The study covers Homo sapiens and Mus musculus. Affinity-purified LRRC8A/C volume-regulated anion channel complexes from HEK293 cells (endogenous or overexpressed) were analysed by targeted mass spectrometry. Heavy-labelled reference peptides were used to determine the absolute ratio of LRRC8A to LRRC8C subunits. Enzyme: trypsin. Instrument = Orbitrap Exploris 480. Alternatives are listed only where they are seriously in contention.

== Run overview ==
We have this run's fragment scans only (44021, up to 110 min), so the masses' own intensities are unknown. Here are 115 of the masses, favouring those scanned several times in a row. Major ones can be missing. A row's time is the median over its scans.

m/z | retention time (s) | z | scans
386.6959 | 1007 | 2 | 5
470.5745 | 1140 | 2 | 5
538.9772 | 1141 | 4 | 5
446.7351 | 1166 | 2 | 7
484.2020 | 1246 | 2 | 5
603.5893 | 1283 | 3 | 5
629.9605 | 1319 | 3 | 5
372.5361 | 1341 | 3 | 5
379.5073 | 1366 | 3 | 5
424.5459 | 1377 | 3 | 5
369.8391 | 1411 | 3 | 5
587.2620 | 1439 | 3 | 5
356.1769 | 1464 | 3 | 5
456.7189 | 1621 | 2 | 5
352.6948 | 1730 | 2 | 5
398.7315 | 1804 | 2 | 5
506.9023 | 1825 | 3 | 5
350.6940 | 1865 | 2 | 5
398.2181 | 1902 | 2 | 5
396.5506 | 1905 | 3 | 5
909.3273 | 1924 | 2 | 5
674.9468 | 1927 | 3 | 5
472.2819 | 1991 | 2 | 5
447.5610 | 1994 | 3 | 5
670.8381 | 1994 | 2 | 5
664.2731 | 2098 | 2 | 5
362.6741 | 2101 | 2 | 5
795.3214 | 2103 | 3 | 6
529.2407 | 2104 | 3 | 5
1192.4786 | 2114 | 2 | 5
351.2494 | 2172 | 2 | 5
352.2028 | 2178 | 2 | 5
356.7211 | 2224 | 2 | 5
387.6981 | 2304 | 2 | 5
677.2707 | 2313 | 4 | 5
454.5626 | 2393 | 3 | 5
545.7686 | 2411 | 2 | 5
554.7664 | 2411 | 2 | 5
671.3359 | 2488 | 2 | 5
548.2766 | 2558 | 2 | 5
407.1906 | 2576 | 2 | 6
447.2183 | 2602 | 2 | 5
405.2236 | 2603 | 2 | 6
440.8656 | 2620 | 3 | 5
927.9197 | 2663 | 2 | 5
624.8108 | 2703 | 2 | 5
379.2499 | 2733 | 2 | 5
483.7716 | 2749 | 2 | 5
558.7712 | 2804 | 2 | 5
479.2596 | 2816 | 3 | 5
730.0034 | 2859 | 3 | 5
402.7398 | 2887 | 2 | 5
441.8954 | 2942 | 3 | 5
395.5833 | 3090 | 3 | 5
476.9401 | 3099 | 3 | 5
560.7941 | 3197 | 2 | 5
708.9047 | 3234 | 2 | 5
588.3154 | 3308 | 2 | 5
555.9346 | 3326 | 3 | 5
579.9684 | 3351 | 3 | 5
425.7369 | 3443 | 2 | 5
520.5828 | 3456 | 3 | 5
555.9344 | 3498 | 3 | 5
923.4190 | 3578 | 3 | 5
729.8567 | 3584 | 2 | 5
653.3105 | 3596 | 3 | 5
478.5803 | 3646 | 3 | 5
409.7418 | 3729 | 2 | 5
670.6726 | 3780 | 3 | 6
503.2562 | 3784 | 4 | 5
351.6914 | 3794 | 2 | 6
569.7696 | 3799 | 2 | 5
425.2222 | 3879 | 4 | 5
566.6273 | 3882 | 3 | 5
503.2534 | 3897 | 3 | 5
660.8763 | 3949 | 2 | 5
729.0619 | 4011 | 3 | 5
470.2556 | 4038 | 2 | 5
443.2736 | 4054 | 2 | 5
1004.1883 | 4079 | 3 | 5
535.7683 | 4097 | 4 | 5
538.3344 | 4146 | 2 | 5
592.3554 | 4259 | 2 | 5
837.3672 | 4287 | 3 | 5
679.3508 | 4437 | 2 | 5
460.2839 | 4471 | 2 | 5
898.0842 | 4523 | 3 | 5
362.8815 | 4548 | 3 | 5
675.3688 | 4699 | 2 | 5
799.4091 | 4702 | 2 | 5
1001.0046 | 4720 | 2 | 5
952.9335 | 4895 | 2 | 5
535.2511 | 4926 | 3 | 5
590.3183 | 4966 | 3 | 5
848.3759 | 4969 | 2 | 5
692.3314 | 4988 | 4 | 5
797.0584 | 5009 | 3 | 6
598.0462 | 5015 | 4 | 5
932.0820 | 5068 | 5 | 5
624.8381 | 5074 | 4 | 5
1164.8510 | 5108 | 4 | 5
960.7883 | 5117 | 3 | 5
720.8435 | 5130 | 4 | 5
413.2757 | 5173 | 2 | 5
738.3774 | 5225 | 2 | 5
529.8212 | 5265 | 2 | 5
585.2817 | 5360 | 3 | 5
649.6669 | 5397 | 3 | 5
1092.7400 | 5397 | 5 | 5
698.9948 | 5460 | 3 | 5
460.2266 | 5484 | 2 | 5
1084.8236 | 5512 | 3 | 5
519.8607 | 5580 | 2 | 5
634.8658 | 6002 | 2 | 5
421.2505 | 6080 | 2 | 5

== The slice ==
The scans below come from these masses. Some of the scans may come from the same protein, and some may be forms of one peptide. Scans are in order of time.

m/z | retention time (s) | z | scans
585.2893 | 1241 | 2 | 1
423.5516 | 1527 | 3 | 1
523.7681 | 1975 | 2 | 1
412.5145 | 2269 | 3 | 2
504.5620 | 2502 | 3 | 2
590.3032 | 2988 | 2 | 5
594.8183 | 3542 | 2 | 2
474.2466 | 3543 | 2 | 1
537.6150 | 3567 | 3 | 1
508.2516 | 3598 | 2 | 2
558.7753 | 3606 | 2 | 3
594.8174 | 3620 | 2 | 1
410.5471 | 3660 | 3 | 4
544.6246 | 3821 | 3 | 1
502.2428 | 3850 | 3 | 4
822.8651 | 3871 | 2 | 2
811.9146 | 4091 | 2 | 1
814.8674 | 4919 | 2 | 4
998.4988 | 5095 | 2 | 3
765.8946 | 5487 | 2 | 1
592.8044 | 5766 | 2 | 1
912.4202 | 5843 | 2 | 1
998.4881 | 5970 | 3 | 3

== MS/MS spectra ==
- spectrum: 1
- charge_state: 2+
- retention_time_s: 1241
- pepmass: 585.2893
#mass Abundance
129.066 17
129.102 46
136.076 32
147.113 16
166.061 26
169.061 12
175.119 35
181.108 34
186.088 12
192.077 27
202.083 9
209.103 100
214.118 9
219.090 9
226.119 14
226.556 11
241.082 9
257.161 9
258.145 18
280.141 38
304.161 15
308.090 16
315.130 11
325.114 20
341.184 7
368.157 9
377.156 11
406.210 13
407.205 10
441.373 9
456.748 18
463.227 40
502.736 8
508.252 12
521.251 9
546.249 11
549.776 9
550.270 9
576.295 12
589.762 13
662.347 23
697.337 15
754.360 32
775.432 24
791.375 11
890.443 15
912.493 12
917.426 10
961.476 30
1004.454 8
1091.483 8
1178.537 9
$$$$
Candidate peptides: {"AHAVEQQMQK": 0.99}
Source protein: Calcium homeostasis endoplasmic reticulum protein (CHERP, Q8IWX8)
Peak annotations:
y1-H2O: 129.102
y1: 147.113
a2: 181.108
b2: 209.103
y2-H2O: 257.161
y2-NH3: 258.145
b3: 280.141
y3: 406.210
b5: 508.252
y9++: 549.776
y6: 791.375
y7: 890.443
y8: 961.476

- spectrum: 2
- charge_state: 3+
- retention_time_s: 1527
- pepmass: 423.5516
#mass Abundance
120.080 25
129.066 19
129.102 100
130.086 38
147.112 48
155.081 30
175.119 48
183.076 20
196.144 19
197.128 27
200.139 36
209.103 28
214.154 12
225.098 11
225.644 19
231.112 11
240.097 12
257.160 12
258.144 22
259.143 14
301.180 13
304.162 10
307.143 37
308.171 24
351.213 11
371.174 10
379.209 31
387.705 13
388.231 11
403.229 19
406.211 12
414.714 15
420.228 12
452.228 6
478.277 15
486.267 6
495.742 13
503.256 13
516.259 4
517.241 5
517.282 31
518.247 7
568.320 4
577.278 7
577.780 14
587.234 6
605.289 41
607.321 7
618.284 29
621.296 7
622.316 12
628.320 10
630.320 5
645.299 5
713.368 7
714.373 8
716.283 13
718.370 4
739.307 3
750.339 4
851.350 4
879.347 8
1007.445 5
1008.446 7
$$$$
Compared with scan 1, this peptide measures about 99.07 Da heavier. Recurring here: that scan's y1 and y3. Moved by the same mass: that scan's b2 to 308.171 (b3 here), b3 to 379.209 (b4 here), b5 to 607.321 (b6 here).
Candidate peptides: {"VAHAVEQQMQK": 0.99}
Source protein: Calcium homeostasis endoplasmic reticulum protein (CHERP, Q8IWX8)
Peak annotations:
y1-H2O: 129.102
y1-NH3: 130.086
y1: 147.112
y2-H2O: 257.160
y2-NH3: 258.144
b6++: 304.162
b3: 308.171
a4: 351.213
b4: 379.209
y3: 406.211
b5: 478.277
y4-H2O: 516.259
y4-NH3: 517.241
b6: 607.321
y5-NH3: 645.299

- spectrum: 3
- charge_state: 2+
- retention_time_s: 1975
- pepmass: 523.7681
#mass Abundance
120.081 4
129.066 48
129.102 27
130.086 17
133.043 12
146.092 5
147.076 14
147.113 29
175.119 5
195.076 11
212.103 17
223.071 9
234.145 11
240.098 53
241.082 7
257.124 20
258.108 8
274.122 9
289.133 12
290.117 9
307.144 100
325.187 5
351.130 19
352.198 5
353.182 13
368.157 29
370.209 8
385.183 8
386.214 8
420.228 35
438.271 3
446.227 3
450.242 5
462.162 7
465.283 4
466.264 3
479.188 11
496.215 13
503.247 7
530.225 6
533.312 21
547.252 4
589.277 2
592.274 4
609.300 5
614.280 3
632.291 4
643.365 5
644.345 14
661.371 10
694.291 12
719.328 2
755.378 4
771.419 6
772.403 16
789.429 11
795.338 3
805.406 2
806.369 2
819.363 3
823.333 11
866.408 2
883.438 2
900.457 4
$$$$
Candidate peptides: {"EQQQLIC[+57.0215]K": 0.99}
Source protein: Calcium homeostasis endoplasmic reticulum protein (CHERP, Q8IWX8)
Peak annotations:
y1-H2O: 129.102
y1-NH3: 130.086
imm(C(cam)): 133.043
y1: 147.113
b2-H2O: 240.098
b2-NH3: 241.082
internal QQ: 257.124
b2: 258.108
internal IC[+57.0215]: 274.122
y2-H2O: 289.133
y2-NH3: 290.117
y2: 307.144
b3-H2O: 368.157
internal QQL: 370.209
internal QQQ: 385.183
y3: 420.228
b4-H2O: 496.215
y4: 533.312
b5-H2O: 609.300
y5-NH3: 644.345
y5: 661.371
y6-NH3: 772.403
y6: 789.429
y7-NH3: 900.457

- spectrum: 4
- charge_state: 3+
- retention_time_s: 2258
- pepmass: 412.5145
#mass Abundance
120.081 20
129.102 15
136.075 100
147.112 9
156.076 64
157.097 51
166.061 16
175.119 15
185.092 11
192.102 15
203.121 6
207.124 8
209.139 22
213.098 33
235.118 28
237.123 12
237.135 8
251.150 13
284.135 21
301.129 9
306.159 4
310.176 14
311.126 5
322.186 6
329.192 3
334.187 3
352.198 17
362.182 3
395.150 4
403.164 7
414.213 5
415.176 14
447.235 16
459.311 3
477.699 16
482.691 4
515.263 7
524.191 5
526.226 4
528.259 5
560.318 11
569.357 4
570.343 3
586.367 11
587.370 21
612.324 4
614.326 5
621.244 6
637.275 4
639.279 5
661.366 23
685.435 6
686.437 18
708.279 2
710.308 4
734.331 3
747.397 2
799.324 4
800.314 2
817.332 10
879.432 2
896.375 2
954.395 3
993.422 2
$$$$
Candidate peptides: {"SPPHC[+57.0215]ELMAGH": 0.99}
Source protein: Calcium homeostasis endoplasmic reticulum protein (CHERP, Q8IWX8)
Peak annotations:
y1: 156.076
a2: 157.097
b2: 185.092
y2: 213.098
y3: 284.135
internal PHC[+57.0215]: 395.150
internal C[+57.0215]EL: 403.164
y4: 415.176
y8++: 477.699
internal PHC[+57.0215]E: 524.191
y9++: 526.226
y5: 528.259
internal PPHC[+57.0215]E: 621.244
internal PHC[+57.0215]EL: 637.275
b6: 708.279
internal PPHC[+57.0215]EL: 734.331
y7-H2O: 799.324
y7: 817.332
y8: 954.395

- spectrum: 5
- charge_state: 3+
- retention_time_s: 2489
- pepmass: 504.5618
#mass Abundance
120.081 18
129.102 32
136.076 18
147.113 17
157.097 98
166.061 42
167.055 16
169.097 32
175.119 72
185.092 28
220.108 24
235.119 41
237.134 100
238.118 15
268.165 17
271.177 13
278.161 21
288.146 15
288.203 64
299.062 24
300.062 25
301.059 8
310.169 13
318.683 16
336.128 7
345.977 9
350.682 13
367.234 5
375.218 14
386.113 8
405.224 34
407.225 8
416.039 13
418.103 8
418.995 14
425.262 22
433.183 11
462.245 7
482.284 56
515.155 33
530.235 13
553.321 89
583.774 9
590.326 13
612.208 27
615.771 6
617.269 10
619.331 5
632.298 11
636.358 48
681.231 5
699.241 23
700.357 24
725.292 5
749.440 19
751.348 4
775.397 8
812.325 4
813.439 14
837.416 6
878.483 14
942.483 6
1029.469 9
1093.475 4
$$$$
Relative to scan 4, the neutral mass is about 276.14 Da heavier. Recurring here: scan 4's b2. Shifted by that mass, divided by the ion's charge: scan 4's y7 to 1093.475 (y9 here), y8++ to 615.771 (y10++ here).
Candidate peptides: {"SPPHC[+47.9847]ELM[+15.9949]AGHLR": 0.90}
Source protein: Calcium homeostasis endoplasmic reticulum protein (CHERP, Q8IWX8)
Peak annotations:
a2: 157.097
y1: 175.119
b2: 185.092
y2-NH3: 271.177
y2: 288.203
y6-CH4SO++: 318.683
y6++: 350.682
internal PHC[+47.9847]: 386.113
y7++: 407.225
internal HC[+47.9847]E: 418.103
y3: 425.262
y4: 482.284
internal PHC[+47.9847]E: 515.155
y5: 553.321
y10-CH4SO++: 583.774
internal PPHC[+47.9847]E: 612.208
y10++: 615.771
y6-CH4SO: 636.358
b6-H2O: 681.231
b6: 699.241
y6: 700.357
internal PPHC[+47.9847]EL: 725.292
y7-CH4SO: 749.440
b7: 812.325
y7: 813.439
y8-CH4SO: 878.483
y8: 942.483
y9: 1093.475

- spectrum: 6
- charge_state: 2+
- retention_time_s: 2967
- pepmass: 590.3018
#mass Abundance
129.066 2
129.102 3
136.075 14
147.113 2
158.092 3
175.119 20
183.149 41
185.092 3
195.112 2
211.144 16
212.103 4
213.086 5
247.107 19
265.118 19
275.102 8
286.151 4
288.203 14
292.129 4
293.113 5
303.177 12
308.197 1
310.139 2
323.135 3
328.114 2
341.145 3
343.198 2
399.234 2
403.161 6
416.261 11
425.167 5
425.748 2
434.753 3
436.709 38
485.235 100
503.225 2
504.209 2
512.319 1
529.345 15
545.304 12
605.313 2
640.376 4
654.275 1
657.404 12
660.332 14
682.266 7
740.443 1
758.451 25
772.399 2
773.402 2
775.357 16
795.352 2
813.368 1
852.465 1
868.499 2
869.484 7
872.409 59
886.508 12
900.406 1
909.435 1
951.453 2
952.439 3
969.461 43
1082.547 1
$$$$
Candidate peptides: {"PLPPDDQELR": 0.98}
Source protein: Calcium homeostasis endoplasmic reticulum protein (CHERP, Q8IWX8)
Peak annotations:
y1-NH3: 158.092
y1: 175.119
a2: 183.149
internal PD-CO: 185.092
internal PP: 195.112
b2: 211.144
internal PD: 213.086
y2: 288.203
b3: 308.197
internal PPD: 310.139
internal PDD: 328.114
y3-H2O: 399.234
internal PPDD: 425.167
y7++: 436.709
y8++: 485.235
y4: 545.304
y5: 660.332
internal PPDDQE: 682.266
y6: 775.357
y7: 872.409
y8-H2O: 951.453
y8-NH3: 952.439
y8: 969.461
y9: 1082.547

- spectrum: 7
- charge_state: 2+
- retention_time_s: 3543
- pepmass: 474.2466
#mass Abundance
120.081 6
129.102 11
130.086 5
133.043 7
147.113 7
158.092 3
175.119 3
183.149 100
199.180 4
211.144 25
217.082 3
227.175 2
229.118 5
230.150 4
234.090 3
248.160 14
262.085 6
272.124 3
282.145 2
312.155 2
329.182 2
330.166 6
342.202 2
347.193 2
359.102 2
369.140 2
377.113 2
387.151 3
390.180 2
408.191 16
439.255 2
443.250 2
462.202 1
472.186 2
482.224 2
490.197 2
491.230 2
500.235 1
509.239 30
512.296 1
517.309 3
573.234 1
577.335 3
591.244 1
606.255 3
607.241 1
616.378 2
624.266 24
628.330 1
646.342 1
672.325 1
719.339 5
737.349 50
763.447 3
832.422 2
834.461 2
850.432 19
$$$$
Candidate peptides: {"PIIDTC[+57.0215]TK": 0.99}
Source protein: Calcium homeostasis endoplasmic reticulum protein (CHERP, Q8IWX8)
Peak annotations:
y1-H2O: 129.102
y1-NH3: 130.086
imm(C(cam)): 133.043
y1: 147.113
a2: 183.149
internal II-CO: 199.180
b2: 211.144
internal DT: 217.082
internal II: 227.175
internal ID: 229.118
y2-H2O: 230.150
internal TC[+57.0215]-CO: 234.090
y2: 248.160
internal TC[+57.0215]: 262.085
internal IDT-H2O: 312.155
internal IDT: 330.166
internal IID: 342.202
internal DTC[+57.0215]-H2O: 359.102
internal DTC[+57.0215]: 377.113
y3-H2O: 390.180
y3: 408.191
b4: 439.255
internal IIDT: 443.250
internal IDTC[+57.0215]: 490.197
y4-H2O: 491.230
y4: 509.239
y5-H2O: 606.255
y5-NH3: 607.241
y5: 624.266
y6-H2O: 719.339
y6: 737.349
y7-H2O: 832.422
y7: 850.432

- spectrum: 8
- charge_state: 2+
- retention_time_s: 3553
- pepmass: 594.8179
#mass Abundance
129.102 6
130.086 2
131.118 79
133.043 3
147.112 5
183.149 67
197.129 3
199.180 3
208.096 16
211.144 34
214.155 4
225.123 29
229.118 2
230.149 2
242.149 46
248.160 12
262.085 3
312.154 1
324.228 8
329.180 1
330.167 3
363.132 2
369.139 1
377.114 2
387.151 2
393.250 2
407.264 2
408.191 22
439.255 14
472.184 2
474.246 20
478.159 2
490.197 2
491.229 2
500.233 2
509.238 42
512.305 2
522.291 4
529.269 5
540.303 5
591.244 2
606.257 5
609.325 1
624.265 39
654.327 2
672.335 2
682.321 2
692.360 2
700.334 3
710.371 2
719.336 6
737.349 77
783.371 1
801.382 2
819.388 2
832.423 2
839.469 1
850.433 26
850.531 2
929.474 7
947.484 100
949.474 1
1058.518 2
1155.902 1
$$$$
Compared with scan 7, the neutral mass is about 241.14 Da heavier. The peaks in common include that scan's y1, y2, y3, y4, y5, y6 and y7.
Candidate peptides: {"LQPIIDTC[+57.0215]TK": 0.99}
Source protein: Calcium homeostasis endoplasmic reticulum protein (CHERP, Q8IWX8)
Peak annotations:
y1-H2O: 129.102
y1-NH3: 130.086
imm(C(cam)): 133.043
y1: 147.112
internal PI-CO: 183.149
internal PI: 211.144
a2: 214.155
b2-NH3: 225.123
internal ID: 229.118
y2-H2O: 230.149
b2: 242.149
y2: 248.160
internal TC[+57.0215]: 262.085
internal IDT-H2O: 312.154
internal PII: 324.228
internal IDT: 330.167
internal TC[+57.0215]T: 363.132
internal DTC[+57.0215]: 377.114
y3: 408.191
internal PIID: 439.255
y8++: 474.246
internal DTC[+57.0215]T: 478.159
internal IDTC[+57.0215]: 490.197
y4-H2O: 491.229
y4: 509.238
y9-H2O++: 529.269
internal PIIDT: 540.303
y5-H2O: 606.257
y5: 624.265
internal PIIDTC[+57.0215]: 700.334
y6-H2O: 719.336
y6: 737.349
y7-H2O: 832.423
y7: 850.433
y8-H2O: 929.474
y8: 947.484
y9-NH3: 1058.518

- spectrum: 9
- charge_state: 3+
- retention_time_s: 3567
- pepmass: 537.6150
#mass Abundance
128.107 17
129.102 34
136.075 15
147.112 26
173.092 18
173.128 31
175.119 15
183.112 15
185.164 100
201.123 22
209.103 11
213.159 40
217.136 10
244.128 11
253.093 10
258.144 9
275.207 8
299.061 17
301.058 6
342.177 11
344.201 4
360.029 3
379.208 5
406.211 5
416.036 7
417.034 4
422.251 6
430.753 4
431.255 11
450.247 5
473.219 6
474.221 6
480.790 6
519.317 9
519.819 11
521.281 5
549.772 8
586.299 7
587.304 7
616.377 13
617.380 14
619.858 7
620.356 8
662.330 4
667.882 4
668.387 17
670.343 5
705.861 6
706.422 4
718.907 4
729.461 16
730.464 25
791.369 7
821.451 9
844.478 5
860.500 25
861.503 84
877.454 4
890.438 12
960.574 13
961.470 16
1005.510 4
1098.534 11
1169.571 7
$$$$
Relative to scan 1, the neutral mass is about 441.26 Da heavier. Recurring here: that scan's y1, y3, y6, y7, y8 and y9++.
Candidate peptides: {"VTAAVAHAVEQQMQK": 0.99}
Source protein: Calcium homeostasis endoplasmic reticulum protein (CHERP, Q8IWX8)
Peak annotations:
y1-H2O: 129.102
y1: 147.112
a2: 173.128
b2-H2O: 183.112
b2: 201.123
internal TAA: 244.128
y2-NH3: 258.144
internal AVAH: 379.208
y3: 406.211
y9++: 549.772
y5: 662.330
y12++: 670.343
y13++: 705.861
y6: 791.369
y7: 890.438
y8: 961.470
y9: 1098.534
y10: 1169.571

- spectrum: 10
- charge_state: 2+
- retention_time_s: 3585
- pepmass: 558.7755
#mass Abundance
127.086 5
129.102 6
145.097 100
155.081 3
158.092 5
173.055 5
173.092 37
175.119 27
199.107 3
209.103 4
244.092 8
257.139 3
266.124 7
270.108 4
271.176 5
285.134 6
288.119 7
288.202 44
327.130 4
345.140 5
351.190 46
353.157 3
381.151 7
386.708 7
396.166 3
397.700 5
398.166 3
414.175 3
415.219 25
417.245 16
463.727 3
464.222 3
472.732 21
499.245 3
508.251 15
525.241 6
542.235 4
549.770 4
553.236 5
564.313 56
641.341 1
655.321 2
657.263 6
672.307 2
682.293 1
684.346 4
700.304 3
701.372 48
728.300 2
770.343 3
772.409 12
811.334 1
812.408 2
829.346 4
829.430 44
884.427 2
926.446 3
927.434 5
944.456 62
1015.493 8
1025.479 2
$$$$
Candidate peptides: {"TADGAHFELR": 0.99}
Source protein: Calcium homeostasis endoplasmic reticulum protein (CHERP, Q8IWX8)
Peak annotations:
a2: 145.097
b2-H2O: 155.081
y1-NH3: 158.092
internal DG: 173.055
b2: 173.092
y1: 175.119
internal AH: 209.103
internal ADG: 244.092
internal HF-CO: 257.139
internal GAH: 266.124
b3-H2O: 270.108
y2-NH3: 271.176
internal HF: 285.134
b3: 288.119
y2: 288.202
b4-H2O: 327.130
b4: 345.140
y5++: 351.190
internal DGAH: 381.151
y6++: 386.708
internal HFE-H2O: 396.166
b5-H2O: 398.166
internal HFE: 414.175
y7++: 415.219
y3: 417.245
y8-H2O++: 463.727
y8-NH3++: 464.222
y8++: 472.732
y9-H2O++: 499.245
y9++: 508.251
a6: 525.241
prec-H2O++: 549.770
b6: 553.236
y4: 564.313
a7: 672.307
b7-H2O: 682.293
y5-NH3: 684.346
b7: 700.304
y5: 701.372
y6: 772.409
b8-H2O: 811.334
y7-NH3: 812.408
b8: 829.346
y7: 829.430
y8-H2O: 926.446
y8-NH3: 927.434
y8: 944.456
y9: 1015.493

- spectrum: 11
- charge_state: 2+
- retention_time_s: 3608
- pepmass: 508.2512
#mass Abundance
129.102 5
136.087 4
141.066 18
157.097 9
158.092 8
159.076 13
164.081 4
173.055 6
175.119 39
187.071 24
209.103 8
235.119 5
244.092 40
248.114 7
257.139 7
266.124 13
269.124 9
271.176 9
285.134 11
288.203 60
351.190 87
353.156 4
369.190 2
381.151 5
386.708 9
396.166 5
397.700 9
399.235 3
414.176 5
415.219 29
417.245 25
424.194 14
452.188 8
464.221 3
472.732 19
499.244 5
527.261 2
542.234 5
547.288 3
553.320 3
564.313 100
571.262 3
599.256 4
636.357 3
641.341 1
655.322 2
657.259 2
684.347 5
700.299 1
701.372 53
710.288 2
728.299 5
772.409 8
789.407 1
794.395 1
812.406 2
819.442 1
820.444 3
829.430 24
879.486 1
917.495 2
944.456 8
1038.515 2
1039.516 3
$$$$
Compared with scan 10, this peptide measures about 101.05 Da lighter. Recurring here: scan 10's y5, y5++, y6, y6++, y7, y7++, y8 and y8++. Moved by the same mass: that scan's b3 to 187.071 (b2 here), b4 to 244.092 (b3 here), b6 to 452.188 (b5 here), b7 to 599.256 (b6 here), b8 to 728.299 (b7 here).
Candidate peptides: {"ADGAHFELR": 0.99}
Source protein: Calcium homeostasis endoplasmic reticulum protein (CHERP, Q8IWX8)
Peak annotations:
y1-NH3: 158.092
a2: 159.076
internal DG: 173.055
y1: 175.119
b2: 187.071
internal AH: 209.103
b3: 244.092
internal HF-CO: 257.139
internal GAH: 266.124
y2-NH3: 271.176
internal HF: 285.134
y2: 288.203
y5++: 351.190
internal DGAH: 381.151
y6++: 386.708
internal HFE-H2O: 396.166
y3-H2O: 399.235
internal HFE: 414.176
y7++: 415.219
y3: 417.245
a5: 424.194
b5: 452.188
y8-NH3++: 464.221
y8++: 472.732
prec-H2O++: 499.244
internal HFEL: 527.261
y4-NH3: 547.288
y4: 564.313
a6: 571.262
b6: 599.256
y5-NH3: 684.347
a7: 700.299
y5: 701.372
b7-H2O: 710.288
b7: 728.299
y6: 772.409
y7-NH3: 812.406
y7: 829.430
y8: 944.456

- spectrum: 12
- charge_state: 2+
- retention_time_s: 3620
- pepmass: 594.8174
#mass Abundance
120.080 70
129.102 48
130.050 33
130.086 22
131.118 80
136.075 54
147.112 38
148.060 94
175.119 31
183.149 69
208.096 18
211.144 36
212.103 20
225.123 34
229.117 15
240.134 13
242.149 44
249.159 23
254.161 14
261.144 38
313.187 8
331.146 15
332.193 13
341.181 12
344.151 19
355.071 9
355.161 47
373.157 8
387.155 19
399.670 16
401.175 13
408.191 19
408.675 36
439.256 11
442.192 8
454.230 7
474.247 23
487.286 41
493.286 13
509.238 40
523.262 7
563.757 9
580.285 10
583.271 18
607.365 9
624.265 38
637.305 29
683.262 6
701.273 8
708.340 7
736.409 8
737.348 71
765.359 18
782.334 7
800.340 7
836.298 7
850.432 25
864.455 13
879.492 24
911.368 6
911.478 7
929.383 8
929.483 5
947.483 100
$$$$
The same precursor as scan 8. The peaks in common include that scan's y1, y3, y4, y5, y6, y7, y8 and y8++.
Candidate peptides: {"LQPIIDTC[+57.0215]TK": 0.99}
Source protein: Calcium homeostasis endoplasmic reticulum protein (CHERP, Q8IWX8)
Peak annotations:
y1-H2O: 129.102
y1-NH3: 130.086
y1: 147.112
b2-NH3: 225.123
b2: 242.149
y3: 408.191
internal PIID: 439.256
y8++: 474.247
y4: 509.238
y5: 624.265
y6: 737.348
y7: 850.432
y8-H2O: 929.483
y8: 947.483

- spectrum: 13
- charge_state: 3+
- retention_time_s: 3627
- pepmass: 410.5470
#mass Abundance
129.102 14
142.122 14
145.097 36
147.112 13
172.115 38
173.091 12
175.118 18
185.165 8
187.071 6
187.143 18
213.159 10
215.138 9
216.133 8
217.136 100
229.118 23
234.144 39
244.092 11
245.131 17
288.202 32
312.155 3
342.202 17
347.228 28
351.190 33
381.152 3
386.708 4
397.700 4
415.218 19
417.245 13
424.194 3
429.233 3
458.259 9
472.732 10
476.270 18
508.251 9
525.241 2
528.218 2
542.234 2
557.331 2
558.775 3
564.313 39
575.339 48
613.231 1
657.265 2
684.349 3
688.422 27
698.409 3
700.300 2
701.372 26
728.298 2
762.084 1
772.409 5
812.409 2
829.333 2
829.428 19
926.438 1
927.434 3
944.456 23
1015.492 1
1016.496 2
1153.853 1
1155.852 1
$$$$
Compared with scan 10, this peptide measures about 113.08 Da heavier. Shared peaks include scan 10's y6, y6++, y7, y7++, y8, y8++, y9 and y9++.
Candidate peptides: {"ITADGAHFELR": 0.99}
Source protein: Calcium homeostasis endoplasmic reticulum protein (CHERP, Q8IWX8)
Peak annotations:
y1: 175.118
a2: 187.143
b2: 215.138
internal ADG: 244.092
y2: 288.202
y5++: 351.190
internal DGAH: 381.152
y6++: 386.708
y7++: 415.218
y3: 417.245
y8++: 472.732
y9++: 508.251
y10++: 558.775
y4: 564.313
y5-NH3: 684.349
y5: 701.372
y6: 772.409
y7-NH3: 812.409
y7: 829.428
y8-H2O: 926.438
y8-NH3: 927.434
y8: 944.456
y9: 1015.492

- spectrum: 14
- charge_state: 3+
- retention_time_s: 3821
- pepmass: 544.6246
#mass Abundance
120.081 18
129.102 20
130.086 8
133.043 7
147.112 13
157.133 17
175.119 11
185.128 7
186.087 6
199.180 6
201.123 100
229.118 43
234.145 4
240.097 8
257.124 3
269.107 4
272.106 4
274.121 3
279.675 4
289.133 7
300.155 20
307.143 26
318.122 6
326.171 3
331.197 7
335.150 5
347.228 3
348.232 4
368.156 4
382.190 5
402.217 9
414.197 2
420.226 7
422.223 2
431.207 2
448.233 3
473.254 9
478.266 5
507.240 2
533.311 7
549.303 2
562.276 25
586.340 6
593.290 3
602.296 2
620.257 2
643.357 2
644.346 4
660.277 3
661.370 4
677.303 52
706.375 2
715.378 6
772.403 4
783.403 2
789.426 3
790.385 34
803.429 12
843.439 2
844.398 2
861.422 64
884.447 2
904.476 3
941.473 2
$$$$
Relative to scan 3, this peptide measures about 585.33 Da heavier. Shared peaks include that scan's y1, y2, y3, y4, y5 and y6. Shifted by that mass: that scan's b2 to 843.439 (b7 here).
Candidate peptides: {"C[+57.0215]KLALEQQQLIC[+57.0215]K": 0.99}
Source protein: Calcium homeostasis endoplasmic reticulum protein (CHERP, Q8IWX8)
Peak annotations:
y1-H2O: 129.102
y1-NH3: 130.086
a1: 133.043
y1: 147.112
b2-NH3: 272.106
b2: 289.133
y2: 307.143
b3: 402.217
y3: 420.226
b7++: 422.223
b4: 473.254
y4: 533.311
b5: 586.340
y5-NH3: 644.346
y5: 661.370
b6: 715.378
y6-NH3: 772.403
y6: 789.426
b7: 843.439

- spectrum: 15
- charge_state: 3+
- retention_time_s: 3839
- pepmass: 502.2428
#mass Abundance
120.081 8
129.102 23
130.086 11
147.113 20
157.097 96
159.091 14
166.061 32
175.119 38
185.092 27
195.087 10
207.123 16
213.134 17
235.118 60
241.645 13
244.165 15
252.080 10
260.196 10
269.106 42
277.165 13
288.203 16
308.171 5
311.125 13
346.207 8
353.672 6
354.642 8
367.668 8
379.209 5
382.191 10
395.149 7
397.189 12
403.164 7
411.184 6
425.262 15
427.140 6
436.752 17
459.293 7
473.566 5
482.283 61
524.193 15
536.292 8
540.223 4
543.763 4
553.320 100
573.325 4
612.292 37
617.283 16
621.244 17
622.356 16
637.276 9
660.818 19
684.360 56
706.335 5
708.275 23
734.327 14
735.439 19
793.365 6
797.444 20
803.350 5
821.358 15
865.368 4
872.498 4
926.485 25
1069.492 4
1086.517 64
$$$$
Against scan 4, this peptide measures about 269.18 Da heavier. Shared peaks include scan 4's b2 and b6. Shifted by that mass: scan 4's y1 to 425.262 (y3 here), y2 to 482.283 (y4 here), y3 to 553.320 (y5 here), y4 to 684.360 (y6 here), y5 to 797.444 (y7 here).
Candidate peptides: {"SPPHC[+57.0215]ELMAGHLR": 0.99}
Source protein: Calcium homeostasis endoplasmic reticulum protein (CHERP, Q8IWX8)
Peak annotations:
a2: 157.097
y1: 175.119
b2: 185.092
internal GH: 195.087
internal PH-CO: 207.123
y3++: 213.134
internal PH: 235.118
y4++: 241.645
y5++: 277.165
y2: 288.203
internal GHL: 308.171
b6++: 354.642
internal AGHL: 379.209
internal PHC[+57.0215]: 395.149
internal C[+57.0215]EL: 403.164
b7++: 411.184
y3: 425.262
internal HC[+57.0215]E: 427.140
y4: 482.283
internal PHC[+57.0215]E: 524.193
y5-NH3: 536.292
internal HC[+57.0215]EL: 540.223
y9++: 543.763
y5: 553.320
y10++: 612.292
internal PPHC[+57.0215]E: 621.244
internal PHC[+57.0215]EL: 637.276
y11++: 660.818
y6: 684.360
b6: 708.275
internal PPHC[+57.0215]EL: 734.327
a7: 793.365
y7: 797.444
b7-H2O: 803.350
b7: 821.358
y8: 926.485
y9-NH3: 1069.492
y9: 1086.517
Probable co-eluting peptide: MHLYLGAAK, charge 2, m/z 502.27; its peaks: y1 147.113, b2 269.106, y4 346.207, b3 382.191, y5 459.293, y6 622.356, y7 735.439, y8 872.498

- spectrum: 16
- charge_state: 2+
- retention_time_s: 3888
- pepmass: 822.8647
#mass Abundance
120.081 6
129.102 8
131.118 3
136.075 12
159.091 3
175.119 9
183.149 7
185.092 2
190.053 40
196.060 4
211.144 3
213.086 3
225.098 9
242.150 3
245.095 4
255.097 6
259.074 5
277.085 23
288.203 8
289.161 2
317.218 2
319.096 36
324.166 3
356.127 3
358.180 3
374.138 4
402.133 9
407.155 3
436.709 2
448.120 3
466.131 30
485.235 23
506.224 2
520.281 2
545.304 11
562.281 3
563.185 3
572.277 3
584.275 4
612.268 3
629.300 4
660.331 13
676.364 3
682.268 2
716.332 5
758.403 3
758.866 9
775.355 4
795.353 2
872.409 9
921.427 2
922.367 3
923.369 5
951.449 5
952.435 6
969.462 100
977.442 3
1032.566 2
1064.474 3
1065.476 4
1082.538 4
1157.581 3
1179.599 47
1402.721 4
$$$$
Compared with scan 6, the neutral mass is about 465.13 Da heavier. The peaks in common include that scan's y4, y5, y6, y7, y7++, y8, y8++ and y9.
Candidate peptides: {"[+42.0106]-M[+15.9949]EM[+15.9949]PLPPDDQELR": 0.99}
Source protein: Calcium homeostasis endoplasmic reticulum protein (CHERP, Q8IWX8)
Peak annotations:
y1: 175.119
internal PL-CO: 183.149
internal PD-CO: 185.092
b1: 190.053
internal PL: 211.144
internal PD: 213.086
internal M[+15.9949]P: 245.095
b2-CH4SO: 255.097
internal EM[+15.9949]-H2O: 259.074
internal EM[+15.9949]: 277.085
y2: 288.203
b2: 319.096
internal EM[+15.9949]P-H2O: 356.127
internal M[+15.9949]PL: 358.180
internal EM[+15.9949]P: 374.138
b3-CH4SO: 402.133
y7++: 436.709
b3-H2O: 448.120
b3: 466.131
y8++: 485.235
y4: 545.304
b4: 563.185
b5-CH4SO: 612.268
y5: 660.331
internal PPDDQE: 682.268
y6: 775.355
y7: 872.409
y8-H2O: 951.449
y8-NH3: 952.435
y8: 969.462
y9: 1082.538
y10: 1179.599

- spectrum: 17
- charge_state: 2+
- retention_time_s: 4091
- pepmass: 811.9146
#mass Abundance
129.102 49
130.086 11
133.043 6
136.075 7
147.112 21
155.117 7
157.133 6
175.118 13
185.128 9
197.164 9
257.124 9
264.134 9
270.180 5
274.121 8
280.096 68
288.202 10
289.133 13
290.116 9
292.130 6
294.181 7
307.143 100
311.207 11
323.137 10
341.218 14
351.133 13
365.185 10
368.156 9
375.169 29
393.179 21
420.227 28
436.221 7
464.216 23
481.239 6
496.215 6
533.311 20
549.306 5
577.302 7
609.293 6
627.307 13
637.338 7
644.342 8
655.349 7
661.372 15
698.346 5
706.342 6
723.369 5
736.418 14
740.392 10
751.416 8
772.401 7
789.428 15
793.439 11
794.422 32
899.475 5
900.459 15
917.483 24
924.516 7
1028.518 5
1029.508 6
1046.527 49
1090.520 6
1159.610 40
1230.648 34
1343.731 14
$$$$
Relative to scan 14, the neutral mass is about 9.04 Da lighter. The peaks in common include that scan's y1, y2, y3, y4, y5 and y6. Shifted by that mass: that scan's b2 to 280.096, b3 to 393.179, b4 to 464.216, b5 to 577.302, b6 to 706.342.
Candidate peptides: {"C[+47.9847]KLALEQQQLIC[+57.0215]K": 0.80, "none of these": 0.20}
Source protein: Calcium homeostasis endoplasmic reticulum protein (CHERP, Q8IWX8), if the peptide is right
Peak annotations:
y1-H2O: 129.102
y1-NH3: 130.086
imm(C(cam)): 133.043
y1: 147.112
internal LA-CO: 157.133
internal LA: 185.128
internal QQ: 257.124
internal IC[+57.0215]: 274.121
b2: 280.096
y2-H2O: 289.133
y2-NH3: 290.116
y2: 307.143
a3: 365.185
b3-H2O: 375.169
b3: 393.179
y3: 420.227
a4: 436.221
b4: 464.216
y4: 533.311
a5: 549.306
b5: 577.302
y5-NH3: 644.342
y5: 661.372
b6: 706.342
y12++: 736.418
y6-NH3: 772.401
y6: 789.428
y7-NH3: 900.459
y7: 917.483
y8-H2O: 1028.518
y8-NH3: 1029.508
y8: 1046.527
b9: 1090.520
y9: 1159.610
y10: 1230.648
y11: 1343.731

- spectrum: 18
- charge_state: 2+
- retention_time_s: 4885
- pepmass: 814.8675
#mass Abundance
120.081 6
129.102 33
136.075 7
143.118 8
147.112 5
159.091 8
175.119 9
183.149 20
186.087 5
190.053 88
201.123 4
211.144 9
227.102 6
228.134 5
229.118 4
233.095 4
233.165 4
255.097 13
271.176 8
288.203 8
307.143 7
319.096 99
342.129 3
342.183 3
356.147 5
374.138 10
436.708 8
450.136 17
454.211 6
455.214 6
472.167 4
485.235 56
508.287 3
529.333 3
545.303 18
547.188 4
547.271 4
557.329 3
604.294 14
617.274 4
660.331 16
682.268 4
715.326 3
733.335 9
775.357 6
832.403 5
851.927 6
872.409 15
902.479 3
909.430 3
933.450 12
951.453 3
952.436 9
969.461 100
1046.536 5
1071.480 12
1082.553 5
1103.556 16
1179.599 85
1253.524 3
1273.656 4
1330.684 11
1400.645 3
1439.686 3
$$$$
Against scan 16, this peptide measures about 15.99 Da lighter. Shared peaks include scan 16's y5, y6, y7, y7++, y8, y8++, y9 and y10. Moved by the same mass: scan 16's b3 to 450.136, b4 to 547.188.
Candidate peptides: {"[+42.0106]-M[+15.9949]EMPLPPDDQELR": 0.99}
Source protein: Calcium homeostasis endoplasmic reticulum protein (CHERP, Q8IWX8)
Peak annotations:
y1: 175.119
internal PL-CO: 183.149
b1: 190.053
internal PL: 211.144
b2-CH4SO: 255.097
y2-NH3: 271.176
y2: 288.203
b2: 319.096
internal MPL: 342.183
y7++: 436.708
b3: 450.136
y8++: 485.235
y4: 545.303
b4: 547.188
y5: 660.331
internal PPDDQE: 682.268
y6: 775.357
y7: 872.409
y8-H2O: 951.453
y8-NH3: 952.436
y8: 969.461
y9: 1082.553
y10: 1179.599
y12: 1439.686
Probable co-eluting peptide: GAGIGGLGITVEGPSESK, charge 2, m/z 814.93; its peaks: y1 147.112, b3 186.087, y5 547.271, y6 604.294, y7 733.335, y8 832.403, y9 933.450, y10 1046.536, y11 1103.556, y13 1273.656, y14 1330.684

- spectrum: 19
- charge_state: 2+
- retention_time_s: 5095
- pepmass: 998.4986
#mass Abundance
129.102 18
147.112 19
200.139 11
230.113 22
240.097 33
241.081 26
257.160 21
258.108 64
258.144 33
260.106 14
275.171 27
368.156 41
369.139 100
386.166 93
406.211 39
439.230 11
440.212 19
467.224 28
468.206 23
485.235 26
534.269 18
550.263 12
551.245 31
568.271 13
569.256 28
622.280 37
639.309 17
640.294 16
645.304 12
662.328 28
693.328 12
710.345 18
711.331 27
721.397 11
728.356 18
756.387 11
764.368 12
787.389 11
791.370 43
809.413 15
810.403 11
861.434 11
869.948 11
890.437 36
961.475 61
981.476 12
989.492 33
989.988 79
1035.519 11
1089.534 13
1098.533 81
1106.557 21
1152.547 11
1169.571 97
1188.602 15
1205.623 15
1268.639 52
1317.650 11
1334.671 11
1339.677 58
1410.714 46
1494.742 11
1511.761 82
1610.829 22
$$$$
Compared with scan 9, the neutral mass is about 385.16 Da heavier. Recurring here: that scan's y1, y3, y5, y6, y7, y8, y9 and y10.
Candidate peptides: {"QEQVTAAVAHAVEQQMQK": 0.99}
Source protein: Calcium homeostasis endoplasmic reticulum protein (CHERP, Q8IWX8)
Peak annotations:
y1-H2O: 129.102
y1: 147.112
a2: 230.113
b2-H2O: 240.097
b2-NH3: 241.081
y2-H2O: 257.160
b2: 258.108
y2-NH3: 258.144
internal QM: 260.106
y2: 275.171
b3-H2O: 368.156
b3-NH3: 369.139
b3: 386.166
y3: 406.211
b4-H2O: 467.224
b4-NH3: 468.206
b4: 485.235
y4: 534.269
b5-H2O: 568.271
b5-NH3: 569.256
b6-H2O: 639.309
b6-NH3: 640.294
y5-NH3: 645.304
y5: 662.328
b7-H2O: 710.345
b7-NH3: 711.331
b7: 728.356
y14++: 756.387
b15-NH3++: 787.389
y6: 791.370
b8-H2O: 809.413
b8-NH3: 810.403
y16++: 869.948
y7: 890.437
y8: 961.475
prec-H2O++: 989.492
prec-NH3++: 989.988
b10: 1035.519
b11-NH3: 1089.534
y9: 1098.533
b11: 1106.557
y10-NH3: 1152.547
y10: 1169.571
b12-NH3: 1188.602
b12: 1205.623
y11: 1268.639
b13-NH3: 1317.650
b13: 1334.671
y12: 1339.677
y13: 1410.714
y14-NH3: 1494.742
y14: 1511.761
y15: 1610.829

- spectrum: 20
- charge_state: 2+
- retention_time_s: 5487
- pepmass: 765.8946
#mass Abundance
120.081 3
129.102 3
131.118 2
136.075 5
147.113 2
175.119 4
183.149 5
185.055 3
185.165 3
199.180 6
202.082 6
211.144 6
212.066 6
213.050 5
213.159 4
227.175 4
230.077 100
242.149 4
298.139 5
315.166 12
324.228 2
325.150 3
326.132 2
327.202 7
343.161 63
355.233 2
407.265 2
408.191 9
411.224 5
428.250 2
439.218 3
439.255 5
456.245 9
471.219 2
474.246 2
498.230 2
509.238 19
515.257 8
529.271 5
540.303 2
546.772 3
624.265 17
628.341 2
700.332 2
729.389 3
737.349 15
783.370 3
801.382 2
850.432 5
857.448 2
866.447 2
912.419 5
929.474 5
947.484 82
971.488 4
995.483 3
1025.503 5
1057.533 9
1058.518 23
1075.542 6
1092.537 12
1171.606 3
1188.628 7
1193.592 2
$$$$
Relative to scan 8, the neutral mass is about 342.15 Da heavier. Shared peaks include that scan's y1, y3, y4, y5, y6, y7, y8 and y8++.
Candidate peptides: {"DNLLQPIIDTC[+57.0215]TK": 0.99}
Source protein: Calcium homeostasis endoplasmic reticulum protein (CHERP, Q8IWX8)
Peak annotations:
y1-H2O: 129.102
y1: 147.113
internal PI-CO: 183.149
internal LL-CO: 199.180
a2: 202.082
internal PI: 211.144
b2-H2O: 212.066
b2-NH3: 213.050
internal LL: 227.175
b2: 230.077
internal LQ: 242.149
a3: 315.166
internal PII: 324.228
b3-H2O: 325.150
b3-NH3: 326.132
b3: 343.161
internal LLQ: 355.233
y3: 408.191
a4: 428.250
b4-NH3: 439.218
internal PIID: 439.255
b4: 456.245
y8++: 474.246
y4: 509.238
y9-H2O++: 529.271
internal PIIDT: 540.303
y5: 624.265
internal PIIDTC[+57.0215]: 700.332
y6: 737.349
y7: 850.432
y8-H2O: 929.474
y8: 947.484
y9-H2O: 1057.533
y9-NH3: 1058.518
y9: 1075.542
y10-NH3: 1171.606
y10: 1188.628

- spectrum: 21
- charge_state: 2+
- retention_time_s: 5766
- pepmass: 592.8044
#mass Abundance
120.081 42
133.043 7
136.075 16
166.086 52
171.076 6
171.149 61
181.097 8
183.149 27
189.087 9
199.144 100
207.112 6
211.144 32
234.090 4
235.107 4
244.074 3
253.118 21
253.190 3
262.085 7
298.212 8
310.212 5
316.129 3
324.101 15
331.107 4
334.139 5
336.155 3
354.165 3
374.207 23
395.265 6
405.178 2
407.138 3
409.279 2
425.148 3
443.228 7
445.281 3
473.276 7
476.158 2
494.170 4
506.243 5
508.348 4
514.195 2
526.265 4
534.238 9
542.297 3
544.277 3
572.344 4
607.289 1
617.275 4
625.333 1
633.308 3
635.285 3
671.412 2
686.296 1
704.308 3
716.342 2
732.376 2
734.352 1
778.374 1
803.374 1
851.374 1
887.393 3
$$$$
Candidate peptides: {"VVVPIYC[+57.0215]TSF": 0.99}
Source protein: Calcium homeostasis endoplasmic reticulum protein (CHERP, Q8IWX8)
Peak annotations:
imm(F): 120.081
imm(C(cam)): 133.043
imm(Y): 136.075
y1: 166.086
internal TS-H2O: 171.076
a2: 171.149
internal PI-CO: 183.149
internal TS: 189.087
b2: 199.144
internal PI: 211.144
internal C[+57.0215]T-CO: 234.090
y2-H2O: 235.107
internal C[+57.0215]T-H2O: 244.074
y2: 253.118
internal C[+57.0215]T: 262.085
b3: 298.212
internal VPI: 310.212
internal YC[+57.0215]: 324.101
y3-H2O: 336.155
y3: 354.165
internal PIY: 374.207
b4: 395.265
internal YC[+57.0215]T-H2O: 407.138
internal VVPI: 409.279
internal YC[+57.0215]T: 425.148
internal VPIY: 473.276
b5: 508.348
y4: 514.195
internal PIYC[+57.0215]: 534.238
internal PIYC[+57.0215]T: 635.285
b6: 671.412
y7: 887.393

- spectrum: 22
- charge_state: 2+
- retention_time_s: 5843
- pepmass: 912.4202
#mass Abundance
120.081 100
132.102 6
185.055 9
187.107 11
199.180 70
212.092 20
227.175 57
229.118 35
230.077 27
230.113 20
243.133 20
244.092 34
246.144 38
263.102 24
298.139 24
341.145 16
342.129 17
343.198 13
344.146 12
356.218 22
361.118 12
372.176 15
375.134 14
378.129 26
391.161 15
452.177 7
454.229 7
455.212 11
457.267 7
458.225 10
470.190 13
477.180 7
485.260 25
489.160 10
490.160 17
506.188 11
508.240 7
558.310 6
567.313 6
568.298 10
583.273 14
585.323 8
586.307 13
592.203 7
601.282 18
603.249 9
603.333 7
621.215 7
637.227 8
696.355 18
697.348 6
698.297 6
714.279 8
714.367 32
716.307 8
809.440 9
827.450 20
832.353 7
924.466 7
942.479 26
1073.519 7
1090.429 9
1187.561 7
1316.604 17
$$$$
Candidate peptides: {"LLEETQLDMNEFDNL": 0.99}
Source protein: Calcium homeostasis endoplasmic reticulum protein (CHERP, Q8IWX8)
Peak annotations:
imm(F): 120.081
y1: 132.102
a2: 199.180
b2: 227.175
y2-NH3: 229.118
internal DN: 230.077
internal TQ: 230.113
internal LE: 243.133
internal NE: 244.092
y2: 246.144
internal FD: 263.102
internal TQL: 343.198
y3-NH3: 344.146
b3: 356.218
internal DMN: 361.118
internal LEE: 372.176
internal MNE: 375.134
internal NEF: 391.161
a4: 457.267
internal TQLD: 458.225
b4: 485.260
internal DMNE: 490.160
internal NEFD: 506.188
y4: 508.240
a5: 558.310
b5-H2O: 568.298
b5: 586.307
b6-H2O: 696.355
b6: 714.367
b7-H2O: 809.440
b7: 827.450
b8-H2O: 924.466
b8: 942.479
b9: 1073.519
b10: 1187.561
b11: 1316.604

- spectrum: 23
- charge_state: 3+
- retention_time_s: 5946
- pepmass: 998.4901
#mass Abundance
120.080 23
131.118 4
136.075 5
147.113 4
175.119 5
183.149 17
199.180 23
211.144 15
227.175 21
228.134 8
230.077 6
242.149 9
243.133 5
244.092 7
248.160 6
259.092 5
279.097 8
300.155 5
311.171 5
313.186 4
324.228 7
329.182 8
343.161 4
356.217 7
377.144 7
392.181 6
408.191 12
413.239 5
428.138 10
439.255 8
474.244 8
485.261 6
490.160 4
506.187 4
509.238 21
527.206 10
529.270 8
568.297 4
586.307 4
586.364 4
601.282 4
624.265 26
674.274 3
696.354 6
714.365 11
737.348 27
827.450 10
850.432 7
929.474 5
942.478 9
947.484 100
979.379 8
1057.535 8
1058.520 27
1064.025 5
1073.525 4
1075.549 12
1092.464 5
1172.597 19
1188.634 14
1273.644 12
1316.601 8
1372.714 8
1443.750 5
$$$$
Compared with scan 22, this peptide measures about 1169.62 Da heavier. The peaks in common include that scan's b3, b4, b5, b6, b7, b8, b9 and b11.
Candidate peptides: {"LLEETQLDMNEFDNLLQPIIDTC[+57.0215]TK": 0.99}
Source protein: Calcium homeostasis endoplasmic reticulum protein (CHERP, Q8IWX8)
Peak annotations:
imm(F): 120.080
y1: 147.113
internal PI-CO: 183.149
a2: 199.180
internal PI: 211.144
b2: 227.175
internal NL: 228.134
internal DN: 230.077
internal QL: 242.149
internal LE: 243.133
internal NE: 244.092
y2: 248.160
internal EE: 259.092
internal PII: 324.228
internal DNL: 343.161
b3: 356.217
internal FDN: 377.144
y3: 408.191
internal PIID: 439.255
y8++: 474.244
b4: 485.261
internal DMNE: 490.160
internal NEFD: 506.187
y4: 509.238
y9-H2O++: 529.270
b5-H2O: 568.297
b5: 586.307
y5: 624.265
b6-H2O: 696.354
b6: 714.365
y6: 737.348
b7: 827.450
y7: 850.432
y8-H2O: 929.474
b8: 942.478
y8: 947.484
y9-H2O: 1057.535
y9-NH3: 1058.520
b9: 1073.525
y9: 1075.549
y10: 1188.634
b11: 1316.601

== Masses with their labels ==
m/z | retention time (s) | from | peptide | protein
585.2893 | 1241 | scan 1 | AHAVEQQMQK | CHERP
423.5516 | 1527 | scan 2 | VAHAVEQQMQK | CHERP
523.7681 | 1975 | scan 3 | EQQQLIC[+57.0215]K | CHERP
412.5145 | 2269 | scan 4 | SPPHC[+57.0215]ELMAGH | CHERP
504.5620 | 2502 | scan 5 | SPPHC[+47.9847]ELM[+15.9949]AGHLR | CHERP
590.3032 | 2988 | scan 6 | PLPPDDQELR | CHERP
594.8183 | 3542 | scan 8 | LQPIIDTC[+57.0215]TK | CHERP
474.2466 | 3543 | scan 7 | PIIDTC[+57.0215]TK | CHERP
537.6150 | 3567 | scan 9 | VTAAVAHAVEQQMQK | CHERP
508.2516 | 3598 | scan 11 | ADGAHFELR | CHERP
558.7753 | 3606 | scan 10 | TADGAHFELR | CHERP
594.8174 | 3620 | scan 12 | LQPIIDTC[+57.0215]TK | CHERP
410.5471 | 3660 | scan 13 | ITADGAHFELR | CHERP
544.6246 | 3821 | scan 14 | C[+57.0215]KLALEQQQLIC[+57.0215]K | CHERP
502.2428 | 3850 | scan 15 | SPPHC[+57.0215]ELMAGHLR | CHERP
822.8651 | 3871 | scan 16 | [+42.0106]-M[+15.9949]EM[+15.9949]PLPPDDQELR | CHERP
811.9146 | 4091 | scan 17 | C[+47.9847]KLALEQQQLIC[+57.0215]K (uncertain) | CHERP, if the peptide is right
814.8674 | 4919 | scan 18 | [+42.0106]-M[+15.9949]EMPLPPDDQELR | CHERP
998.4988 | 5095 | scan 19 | QEQVTAAVAHAVEQQMQK | CHERP
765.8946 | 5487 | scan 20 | DNLLQPIIDTC[+57.0215]TK | CHERP
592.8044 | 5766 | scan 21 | VVVPIYC[+57.0215]TSF | CHERP
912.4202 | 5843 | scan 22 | LLEETQLDMNEFDNL | CHERP
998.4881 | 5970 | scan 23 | LLEETQLDMNEFDNLLQPIIDTC[+57.0215]TK | CHERP

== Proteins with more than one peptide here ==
- Scans 1, 2, 3, 4, 5, 6, 7, 8, 9, 10, 11, 12, 13, 14, 15, 16, 18, 19, 20, 21, 22 and 23: 19 peptides of Calcium homeostasis endoplasmic reticulum protein (CHERP, Q8IWX8). These scans cover residues 1-13, 58-70, 128-170, 186-198, 201-211 and 240-249 of its 916 residues. Scan 17 may belong here too.